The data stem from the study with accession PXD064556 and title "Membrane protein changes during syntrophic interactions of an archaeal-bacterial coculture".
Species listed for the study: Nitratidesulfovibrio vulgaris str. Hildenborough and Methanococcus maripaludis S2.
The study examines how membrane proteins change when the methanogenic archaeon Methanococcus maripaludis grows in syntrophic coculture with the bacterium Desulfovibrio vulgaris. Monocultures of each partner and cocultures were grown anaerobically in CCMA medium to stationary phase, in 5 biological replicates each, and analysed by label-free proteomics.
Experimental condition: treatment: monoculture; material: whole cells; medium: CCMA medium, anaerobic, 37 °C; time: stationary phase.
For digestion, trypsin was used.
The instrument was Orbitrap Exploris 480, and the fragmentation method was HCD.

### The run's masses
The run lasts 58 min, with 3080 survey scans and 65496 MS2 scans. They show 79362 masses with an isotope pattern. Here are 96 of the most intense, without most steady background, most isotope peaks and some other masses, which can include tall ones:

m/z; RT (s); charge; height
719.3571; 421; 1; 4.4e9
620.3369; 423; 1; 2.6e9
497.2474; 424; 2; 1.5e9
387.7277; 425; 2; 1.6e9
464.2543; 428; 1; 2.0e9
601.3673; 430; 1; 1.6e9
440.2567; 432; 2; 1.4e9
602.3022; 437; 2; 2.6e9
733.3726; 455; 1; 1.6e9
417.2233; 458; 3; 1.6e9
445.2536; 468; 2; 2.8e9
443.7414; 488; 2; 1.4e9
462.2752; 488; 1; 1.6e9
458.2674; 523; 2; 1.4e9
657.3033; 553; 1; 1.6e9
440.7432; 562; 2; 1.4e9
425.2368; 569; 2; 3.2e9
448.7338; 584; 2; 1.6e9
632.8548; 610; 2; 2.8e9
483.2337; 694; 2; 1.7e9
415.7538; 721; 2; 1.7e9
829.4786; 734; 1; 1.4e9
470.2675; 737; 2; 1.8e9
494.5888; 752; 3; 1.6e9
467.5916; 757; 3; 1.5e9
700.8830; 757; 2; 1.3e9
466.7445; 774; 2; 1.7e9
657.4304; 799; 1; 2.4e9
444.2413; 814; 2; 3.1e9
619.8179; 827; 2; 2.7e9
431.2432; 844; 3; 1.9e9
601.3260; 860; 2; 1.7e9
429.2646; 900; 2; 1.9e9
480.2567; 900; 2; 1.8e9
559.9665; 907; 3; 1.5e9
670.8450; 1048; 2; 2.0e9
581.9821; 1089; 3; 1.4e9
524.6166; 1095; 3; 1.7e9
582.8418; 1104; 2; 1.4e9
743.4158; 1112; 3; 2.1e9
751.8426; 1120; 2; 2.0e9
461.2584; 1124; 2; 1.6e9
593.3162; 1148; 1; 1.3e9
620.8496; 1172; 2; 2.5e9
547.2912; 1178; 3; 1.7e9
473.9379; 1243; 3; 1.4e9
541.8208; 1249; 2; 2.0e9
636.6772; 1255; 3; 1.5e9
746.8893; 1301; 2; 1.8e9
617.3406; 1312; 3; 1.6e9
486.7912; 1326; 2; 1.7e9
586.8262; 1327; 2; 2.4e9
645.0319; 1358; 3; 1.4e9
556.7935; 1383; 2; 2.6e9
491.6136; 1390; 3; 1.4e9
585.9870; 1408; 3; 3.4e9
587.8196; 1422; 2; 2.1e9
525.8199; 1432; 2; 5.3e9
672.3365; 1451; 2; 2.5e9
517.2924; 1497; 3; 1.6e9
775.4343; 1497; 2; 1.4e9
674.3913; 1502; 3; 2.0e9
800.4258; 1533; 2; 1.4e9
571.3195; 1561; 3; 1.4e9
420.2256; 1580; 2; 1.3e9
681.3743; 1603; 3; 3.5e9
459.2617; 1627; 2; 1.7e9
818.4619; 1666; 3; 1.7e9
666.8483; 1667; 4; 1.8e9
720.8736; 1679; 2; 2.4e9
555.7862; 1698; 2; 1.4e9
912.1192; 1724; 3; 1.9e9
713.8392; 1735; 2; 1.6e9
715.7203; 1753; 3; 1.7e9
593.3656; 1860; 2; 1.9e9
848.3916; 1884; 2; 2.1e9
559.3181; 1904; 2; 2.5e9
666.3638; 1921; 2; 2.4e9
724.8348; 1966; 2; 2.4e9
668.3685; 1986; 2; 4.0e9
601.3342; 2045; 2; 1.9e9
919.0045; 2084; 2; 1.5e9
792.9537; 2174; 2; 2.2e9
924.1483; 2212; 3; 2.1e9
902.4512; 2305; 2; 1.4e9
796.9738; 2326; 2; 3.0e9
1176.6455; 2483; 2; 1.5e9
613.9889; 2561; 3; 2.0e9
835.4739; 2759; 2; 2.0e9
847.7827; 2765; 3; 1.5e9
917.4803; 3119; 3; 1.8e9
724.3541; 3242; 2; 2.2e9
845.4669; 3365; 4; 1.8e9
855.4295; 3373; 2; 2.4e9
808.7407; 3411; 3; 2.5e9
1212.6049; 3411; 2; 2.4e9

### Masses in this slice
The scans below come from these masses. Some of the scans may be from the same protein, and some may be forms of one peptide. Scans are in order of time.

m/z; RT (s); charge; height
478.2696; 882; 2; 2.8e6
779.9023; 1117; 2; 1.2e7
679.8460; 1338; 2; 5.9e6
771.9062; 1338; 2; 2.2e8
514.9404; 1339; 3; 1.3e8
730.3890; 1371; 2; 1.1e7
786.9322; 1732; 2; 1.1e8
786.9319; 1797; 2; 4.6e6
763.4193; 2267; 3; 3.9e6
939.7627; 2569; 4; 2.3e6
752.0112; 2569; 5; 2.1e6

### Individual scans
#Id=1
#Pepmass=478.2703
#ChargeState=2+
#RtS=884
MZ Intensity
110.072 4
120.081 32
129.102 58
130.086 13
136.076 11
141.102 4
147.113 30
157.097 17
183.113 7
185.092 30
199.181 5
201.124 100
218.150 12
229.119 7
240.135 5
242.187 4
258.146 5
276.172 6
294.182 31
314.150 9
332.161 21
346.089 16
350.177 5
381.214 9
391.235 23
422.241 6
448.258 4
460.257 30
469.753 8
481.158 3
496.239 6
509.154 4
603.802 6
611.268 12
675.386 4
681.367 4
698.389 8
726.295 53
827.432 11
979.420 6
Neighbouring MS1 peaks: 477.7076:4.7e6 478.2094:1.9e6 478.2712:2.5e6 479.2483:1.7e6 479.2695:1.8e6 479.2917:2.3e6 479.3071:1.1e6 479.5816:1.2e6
Top hit: KEYIFQK [0.99]
Marked peaks:
y(1)-18	129.102
immonium F	120.081
y(1)	147.113
y(1)-17	130.086
y(6)	827.432
immonium Y	136.076
y(5)	698.389
prec-17^2	469.753
y(3)	422.241
b(2)	258.146
b(2)-18	240.135
b(5)	681.367

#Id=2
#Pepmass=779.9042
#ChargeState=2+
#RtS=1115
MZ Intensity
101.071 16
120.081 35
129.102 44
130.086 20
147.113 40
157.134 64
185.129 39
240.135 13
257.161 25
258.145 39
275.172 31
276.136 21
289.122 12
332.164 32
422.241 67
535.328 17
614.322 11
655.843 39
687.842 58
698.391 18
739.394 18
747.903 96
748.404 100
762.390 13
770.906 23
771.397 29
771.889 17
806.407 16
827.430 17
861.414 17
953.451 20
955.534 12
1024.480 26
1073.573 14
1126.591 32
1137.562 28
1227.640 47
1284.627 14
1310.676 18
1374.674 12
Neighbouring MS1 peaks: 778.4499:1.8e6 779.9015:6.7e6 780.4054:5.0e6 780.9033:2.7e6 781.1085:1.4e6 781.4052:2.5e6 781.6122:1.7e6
Compared with scan 1, the neutral mass is about 603.27 Da heavier. Shared peaks include that scan's y(1), y(3), y(5) and y(6). Moved by the same mass: that scan's b(2) to 861.414 (b(8) here), b(5) to 1284.627 (b(11) here).
Top hit: AIM[Oxidation]TGNKEYIFQK [0.99]
Marked peaks:
prec-64^2 13C	748.404
prec-64^2	747.903
y(3)	422.241
a(2)	157.134
y(11)^2	687.842
y(10)	1227.640
y(1)-18	129.102
y(1)	147.113
y(2)-17	258.145
b(2)	185.129
y(11)-64^2	655.843
immonium F	120.081
b(3)	332.164
y(9)	1126.591
y(2)	275.172
b(10)	1137.562
b(9)	1024.480
y(2)-18	257.161
internal-FQ	276.136
y(1)-17	130.086
y(5)	698.391
y(11)-64	1310.676
y(6)	827.430
b(8)	861.414
y(4)	535.328
immonium Q	101.071
b(11)	1284.627
y(11)	1374.674
y(7)	955.534
y(10)^2	614.322

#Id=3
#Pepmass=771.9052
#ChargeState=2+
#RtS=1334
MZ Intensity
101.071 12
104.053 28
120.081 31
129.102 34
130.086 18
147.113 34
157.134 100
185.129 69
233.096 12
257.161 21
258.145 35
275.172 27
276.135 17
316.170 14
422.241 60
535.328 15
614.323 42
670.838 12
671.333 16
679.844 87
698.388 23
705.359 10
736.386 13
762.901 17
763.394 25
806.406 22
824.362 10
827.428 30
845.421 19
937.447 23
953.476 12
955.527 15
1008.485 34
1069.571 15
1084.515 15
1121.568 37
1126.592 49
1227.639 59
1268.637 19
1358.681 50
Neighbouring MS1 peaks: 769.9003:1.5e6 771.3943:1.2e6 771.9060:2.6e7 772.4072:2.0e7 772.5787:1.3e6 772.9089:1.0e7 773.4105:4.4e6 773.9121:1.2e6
Against scan 2, this peptide measures about 16.00 Da lighter. Shared peaks include scan 2's y(3), y(4), y(5), y(6), y(7), y(9), y(10) and y(10)^2. Moved by the same mass: scan 2's b(3) to 316.170, b(8) to 845.421, b(9) to 1008.485, b(10) to 1121.568, b(11) to 1268.637.
Top hit: AIMTGNKEYIFQK [0.99]
Marked peaks:
a(2)	157.134
y(11)^2	679.844
b(2)	185.129
y(3)	422.241
y(10)	1227.639
y(11)	1358.681
y(9)	1126.592
y(10)^2	614.323
b(10)	1121.568
y(2)-17	258.145
y(1)	147.113
b(9)	1008.485
y(1)-18	129.102
immonium F	120.081
y(6)	827.428
immonium M	104.053
y(2)	275.172
prec-17^2	763.394
y(5)	698.388
y(2)-18	257.161
b(11)	1268.637
b(8)	845.421
y(1)-17	130.086
internal-FQ	276.135
prec-18^2	762.901
y(11)-17^2	671.333
y(7)	955.527
y(4)	535.328
y(8)	1069.571
b(3)	316.170
y(12)^2	736.386
internal-MT	233.096
immonium Q	101.071
y(11)-18^2	670.838

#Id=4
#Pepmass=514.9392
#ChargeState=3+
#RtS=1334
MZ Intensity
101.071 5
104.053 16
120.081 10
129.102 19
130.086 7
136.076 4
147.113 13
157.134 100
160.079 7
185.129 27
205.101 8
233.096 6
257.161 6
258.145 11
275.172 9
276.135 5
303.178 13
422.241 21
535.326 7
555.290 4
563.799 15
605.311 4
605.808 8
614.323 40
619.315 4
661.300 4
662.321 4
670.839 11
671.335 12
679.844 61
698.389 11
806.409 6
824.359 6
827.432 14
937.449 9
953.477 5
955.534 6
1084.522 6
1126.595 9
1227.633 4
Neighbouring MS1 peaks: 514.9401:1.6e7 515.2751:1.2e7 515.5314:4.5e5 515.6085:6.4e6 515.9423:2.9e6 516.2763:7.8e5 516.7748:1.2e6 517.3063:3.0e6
The same neutral mass as scan 3, in a different charge state and at about the same time. Shared peaks include scan 3's y(4), y(5), y(6), y(7), y(9), y(10), y(10)^2 and y(11)^2.
Top hit: AIMTGNKEYIFQK [0.99]
Marked peaks:
a(2)	157.134
y(11)^2	679.844
y(10)^2	614.323
b(2)	185.129
y(3)	422.241
y(1)-18	129.102
immonium M	104.053
y(9)^2	563.799
y(6)	827.432
y(1)	147.113
y(11)-17^2	671.335
y(11)-18^2	670.839
y(5)	698.389
y(2)-17	258.145
immonium F	120.081
y(9)	1126.595
y(2)	275.172
internal-MT-28	205.101
y(10)-17^2	605.808
y(4)	535.326
y(1)-17	130.086
y(7)	955.534
internal-MT	233.096
y(2)-18	257.161
internal-FQ	276.135
immonium Q	101.071
immonium Y	136.076
y(10)	1227.633
y(9)-17^2	555.290

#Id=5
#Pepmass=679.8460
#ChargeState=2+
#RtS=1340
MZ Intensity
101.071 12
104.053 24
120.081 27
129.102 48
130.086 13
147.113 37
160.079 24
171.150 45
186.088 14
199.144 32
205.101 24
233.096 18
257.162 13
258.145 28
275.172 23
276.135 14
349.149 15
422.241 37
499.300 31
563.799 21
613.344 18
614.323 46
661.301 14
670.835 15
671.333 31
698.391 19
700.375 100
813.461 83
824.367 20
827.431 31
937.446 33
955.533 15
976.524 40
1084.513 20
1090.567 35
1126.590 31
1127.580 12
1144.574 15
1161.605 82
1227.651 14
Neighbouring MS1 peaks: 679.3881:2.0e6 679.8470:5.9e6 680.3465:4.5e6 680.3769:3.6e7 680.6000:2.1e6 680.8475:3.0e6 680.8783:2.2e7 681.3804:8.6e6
Against scan 4, this peptide measures about 184.12 Da lighter. The two peak together, so the shorter may have broken off the longer in the ion source. The peaks in common include scan 4's y(3), y(5), y(6), y(7), y(9), y(9)^2, y(10) and y(10)^2.
Top hit: MTGNKEYIFQK [0.99]
Marked peaks:
y(1)-18	129.102
y(10)^2	614.323
y(1)	147.113
y(3)	422.241
b(8)	937.446
y(9)	1126.590
prec-17^2	671.333
y(6)	827.431
y(2)-17	258.145
immonium F	120.081
immonium M	104.053
a(2)	205.101
y(2)	275.172
y(9)^2	563.799
b(7)	824.367
b(9)	1084.513
y(5)	698.391
b(2)	233.096
y(7)	955.533
prec-18^2	670.835
b(6)	661.301
internal-FQ	276.135
y(10)	1227.651
y(1)-17	130.086
y(2)-18	257.162
immonium Q	101.071

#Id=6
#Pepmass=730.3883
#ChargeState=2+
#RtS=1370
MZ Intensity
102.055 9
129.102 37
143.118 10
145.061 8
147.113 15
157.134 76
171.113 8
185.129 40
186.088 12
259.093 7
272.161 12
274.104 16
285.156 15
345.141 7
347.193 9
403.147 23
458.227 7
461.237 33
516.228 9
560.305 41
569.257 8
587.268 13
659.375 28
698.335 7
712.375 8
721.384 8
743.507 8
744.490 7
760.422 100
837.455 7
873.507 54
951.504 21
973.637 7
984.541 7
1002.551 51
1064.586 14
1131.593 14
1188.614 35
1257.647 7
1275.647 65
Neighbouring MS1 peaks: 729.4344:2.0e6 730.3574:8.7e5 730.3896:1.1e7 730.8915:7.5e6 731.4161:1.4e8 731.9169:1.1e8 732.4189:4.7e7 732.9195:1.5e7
Top hit: ALSGEEITVVNAEK [0.99]
Marked peaks:
y(7)	760.422
a(2)	157.134
y(12)	1275.647
y(8)	873.507
y(9)	1002.551
y(5)	560.305
b(2)	185.129
y(1)-18	129.102
y(11)	1188.614
y(4)	461.237
y(6)	659.375
internal-SGEE	403.147
internal-SGE	274.104
internal-VNA	285.156
y(1)	147.113
y(10)	1131.593
b(6)	587.268
internal-NA	186.088
b(3)	272.161
immonium E	102.055
y(3)	347.193
b(6)-18	569.257
internal-SG	145.061
prec-18^2	721.384
internal-EE	259.093
y(9)-18	984.541
y(12)-18	1257.647
b(5)	458.227

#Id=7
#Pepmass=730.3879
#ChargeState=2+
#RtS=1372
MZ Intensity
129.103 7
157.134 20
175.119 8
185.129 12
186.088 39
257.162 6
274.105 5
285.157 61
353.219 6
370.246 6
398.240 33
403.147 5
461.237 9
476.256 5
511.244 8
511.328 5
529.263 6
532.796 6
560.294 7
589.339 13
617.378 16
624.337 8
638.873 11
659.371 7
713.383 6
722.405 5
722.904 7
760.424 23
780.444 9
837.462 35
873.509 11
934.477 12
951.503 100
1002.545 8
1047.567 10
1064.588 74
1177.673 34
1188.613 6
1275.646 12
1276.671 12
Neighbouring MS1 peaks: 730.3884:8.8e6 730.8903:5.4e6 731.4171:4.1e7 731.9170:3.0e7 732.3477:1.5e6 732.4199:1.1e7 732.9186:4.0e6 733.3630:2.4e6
The same precursor as scan 6 and at about the same time. Recurring here: that scan's b(2), y(4), y(6), y(7), y(8), y(9), y(11) and y(12).
Top hit: ALSGEEITVVNAEK [0.99]
Marked peaks:
y(7)	760.424
a(2)	157.134
y(12)	1275.646
b(2)	185.129
y(8)	873.509
y(4)	461.237
y(9)	1002.545
y(1)-18	129.103
y(6)	659.371
y(11)	1188.613

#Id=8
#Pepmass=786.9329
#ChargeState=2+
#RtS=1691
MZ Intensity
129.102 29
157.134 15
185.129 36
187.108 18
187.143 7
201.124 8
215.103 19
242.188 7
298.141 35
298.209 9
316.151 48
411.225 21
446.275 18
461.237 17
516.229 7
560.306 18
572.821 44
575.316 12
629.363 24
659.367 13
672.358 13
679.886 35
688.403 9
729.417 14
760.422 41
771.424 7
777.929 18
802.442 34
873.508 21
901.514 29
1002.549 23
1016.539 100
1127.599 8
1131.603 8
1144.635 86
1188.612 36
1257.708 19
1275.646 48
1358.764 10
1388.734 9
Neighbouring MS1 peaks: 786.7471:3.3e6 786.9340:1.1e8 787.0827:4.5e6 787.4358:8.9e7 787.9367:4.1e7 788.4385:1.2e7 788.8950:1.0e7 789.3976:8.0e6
Relative to scan 6, this peptide measures about 113.09 Da heavier. The peaks in common include scan 6's y(4), y(5), y(7), y(8), y(9), y(10), y(11) and y(12).
Top hit: LALSGEEITVVNAEK [0.99]
Marked peaks:
y(12)	1275.646
y(7)	760.422
b(2)	185.129
y(11)	1188.612
y(1)-18	129.102
y(9)	1002.549
y(8)	873.508
y(5)	560.306
prec-18^2	777.929
y(4)	461.237
a(2)	157.134
y(13)	1388.734
y(10)	1131.603
Likely co-fragmented peptide: DVTIKDVNLEGITR [z=2] - b(2) 215.103, b(3) 316.151, y(4) 446.275, y(5) 575.316, b(6) 672.358, y(6) 688.403, b(7) 771.424, y(7) 802.442, y(8) 901.514, y(9) 1016.539, b(10) 1127.599, y(10) 1144.635, y(12) 1358.764

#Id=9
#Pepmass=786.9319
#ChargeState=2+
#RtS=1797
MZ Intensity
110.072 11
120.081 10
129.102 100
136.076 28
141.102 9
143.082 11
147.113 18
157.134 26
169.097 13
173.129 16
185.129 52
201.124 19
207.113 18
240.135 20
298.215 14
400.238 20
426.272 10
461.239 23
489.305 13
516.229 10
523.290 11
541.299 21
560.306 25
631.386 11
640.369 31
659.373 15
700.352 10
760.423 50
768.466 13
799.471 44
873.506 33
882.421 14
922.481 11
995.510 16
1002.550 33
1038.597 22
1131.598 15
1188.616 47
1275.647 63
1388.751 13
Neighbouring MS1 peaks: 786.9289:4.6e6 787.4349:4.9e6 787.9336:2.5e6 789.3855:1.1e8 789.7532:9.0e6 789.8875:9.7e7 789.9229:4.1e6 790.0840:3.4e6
Same precursor as scan 8, but 2 min later. The peaks in common include scan 8's y(4), y(5), y(7), y(8), y(9), y(10), y(11) and y(12).
Top hit: LALSGEEITVVNAEK [0.99]
Marked peaks:
y(1)-18	129.102
y(12)	1275.647
b(2)	185.129
y(7)	760.423
y(11)	1188.616
y(8)	873.506
y(9)	1002.550
a(2)	157.134
y(5)	560.306
y(4)	461.239
internal-LS	201.124
y(1)	147.113
internal-LS-28	173.129
y(6)	659.373
y(10)	1131.598
b(3)	298.215
b(7)	700.352

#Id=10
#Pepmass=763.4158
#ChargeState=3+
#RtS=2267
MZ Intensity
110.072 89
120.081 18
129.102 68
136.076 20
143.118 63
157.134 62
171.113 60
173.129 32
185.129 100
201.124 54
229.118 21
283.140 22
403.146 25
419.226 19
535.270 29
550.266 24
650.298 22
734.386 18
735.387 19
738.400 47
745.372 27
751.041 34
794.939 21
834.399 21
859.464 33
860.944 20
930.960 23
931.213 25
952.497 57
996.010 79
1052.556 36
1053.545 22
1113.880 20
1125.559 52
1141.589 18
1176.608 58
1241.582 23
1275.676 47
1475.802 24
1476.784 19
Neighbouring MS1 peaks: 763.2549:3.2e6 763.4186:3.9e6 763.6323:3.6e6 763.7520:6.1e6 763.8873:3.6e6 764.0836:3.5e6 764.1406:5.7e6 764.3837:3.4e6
Compared with scan 8, the neutral mass is about 715.37 Da heavier. The peaks in common include scan 8's b(2). Moved by the same mass: that scan's y(4) to 1176.608 (y(11) here), y(5) to 1275.676 (y(12) here), y(7) to 1475.802 (y(14) here).
Top hit: LALSGEEITVVNAEKAIMTGNK [0.99]
Marked peaks:
b(2)	185.129
y(19)^2	996.010
y(1)-18	129.102
a(2)	157.134
y(11)	1176.608
y(18)^2	952.497
internal-LS	201.124
y(12)	1275.676
y(14)^2	738.400
y(20)^2	1052.556
y(16)^2	859.464
internal-LS-28	173.129
internal-SGEE	403.146
y(14)	1475.802
y(5)	550.266
y(15)^2	794.939
y(4)	419.226
y(7)	734.386

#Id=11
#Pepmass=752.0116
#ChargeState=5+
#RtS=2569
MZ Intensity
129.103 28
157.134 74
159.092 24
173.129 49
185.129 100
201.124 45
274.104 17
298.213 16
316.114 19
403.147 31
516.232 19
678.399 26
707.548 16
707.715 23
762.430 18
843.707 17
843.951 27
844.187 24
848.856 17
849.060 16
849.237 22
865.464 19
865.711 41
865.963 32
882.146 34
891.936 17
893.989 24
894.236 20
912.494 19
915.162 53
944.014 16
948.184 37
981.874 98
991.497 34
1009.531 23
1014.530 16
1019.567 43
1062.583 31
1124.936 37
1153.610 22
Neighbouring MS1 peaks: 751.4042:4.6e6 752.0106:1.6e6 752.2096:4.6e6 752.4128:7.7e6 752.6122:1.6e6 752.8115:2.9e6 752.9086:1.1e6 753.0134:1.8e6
Top hit: LALSGEEITVVNAEKAIMTGNKEYIFQKYVQLR [0.90]
Marked peaks:
b(2)	185.129
y(25)^3	981.874
a(2)	157.134
y(23)^3	915.162
internal-LS-28	173.129
internal-LS	201.124
y(26)^3	1019.567
y(24)^3	948.184
y(22)^3	882.146
y(27)^3	1062.583
internal-SGEE	403.147
y(5)	678.399
y(16)^2	1009.531
y(30)^3	1153.610
internal-GEE	316.114
internal-SGE	274.104
b(20)^2	1014.530
b(3)	298.213
y(15)^2	944.014

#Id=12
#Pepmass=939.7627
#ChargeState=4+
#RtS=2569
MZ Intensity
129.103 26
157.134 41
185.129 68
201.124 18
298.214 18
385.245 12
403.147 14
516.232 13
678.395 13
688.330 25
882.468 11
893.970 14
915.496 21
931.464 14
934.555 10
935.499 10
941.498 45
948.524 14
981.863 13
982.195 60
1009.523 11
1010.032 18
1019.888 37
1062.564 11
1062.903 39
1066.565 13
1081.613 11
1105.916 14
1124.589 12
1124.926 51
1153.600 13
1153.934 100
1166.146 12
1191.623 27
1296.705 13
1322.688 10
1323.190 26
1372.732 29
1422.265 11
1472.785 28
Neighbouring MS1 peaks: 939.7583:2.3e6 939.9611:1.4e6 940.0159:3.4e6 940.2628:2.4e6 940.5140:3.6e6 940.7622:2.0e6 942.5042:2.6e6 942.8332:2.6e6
Same neutral mass as scan 11, in a different charge state and at about the same time. Recurring here: that scan's b(2), b(3), y(5), y(16)^2, y(25)^3, y(27)^3 and y(30)^3.
Top hit: LALSGEEITVVNAEKAIMTGNKEYIFQKYVQLR [0.90]
Marked peaks:
b(2)	185.129
b(26)^3	941.498
a(2)	157.134
y(27)^3 13C	1062.903
b(23)-17^2	1191.623
y(22)^2 13C	1323.190
b(3)	298.214
y(16)^2 13C	1010.032
internal-SGEE	403.147
y(5)	678.395
y(30)^3	1153.600
y(25)^3	981.863
b(4)	385.245
y(29)^3	1124.589
y(27)^3	1062.564
y(16)^2	1009.523
y(8)	1081.613
y(7)	934.555
y(22)^2	1322.688
b(18)^2	935.499

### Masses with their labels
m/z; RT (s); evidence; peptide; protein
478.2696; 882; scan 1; KEYIFQK; rpl13
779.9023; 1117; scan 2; AIM[Oxidation]TGNKEYIFQK; rpl13
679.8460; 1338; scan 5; MTGNKEYIFQK; rpl13
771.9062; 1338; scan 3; AIMTGNKEYIFQK; rpl13
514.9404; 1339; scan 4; AIMTGNKEYIFQK; rpl13
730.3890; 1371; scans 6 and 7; ALSGEEITVVNAEK; rpl13
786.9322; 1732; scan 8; LALSGEEITVVNAEK; rpl13
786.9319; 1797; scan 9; LALSGEEITVVNAEK; rpl13
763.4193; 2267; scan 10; LALSGEEITVVNAEKAIMTGNK; rpl13
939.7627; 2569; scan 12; LALSGEEITVVNAEKAIMTGNKEYIFQKYVQLR; rpl13
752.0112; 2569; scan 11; LALSGEEITVVNAEKAIMTGNKEYIFQKYVQLR; rpl13

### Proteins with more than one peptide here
- Scans 1, 2, 3, 4, 5, 6, 7, 8, 9, 10, 11 and 12: 7 peptides of Large ribosomal subunit protein uL13 (rpl13, Q6LXM6). These scans cover residues 21-53 of its 137 residues.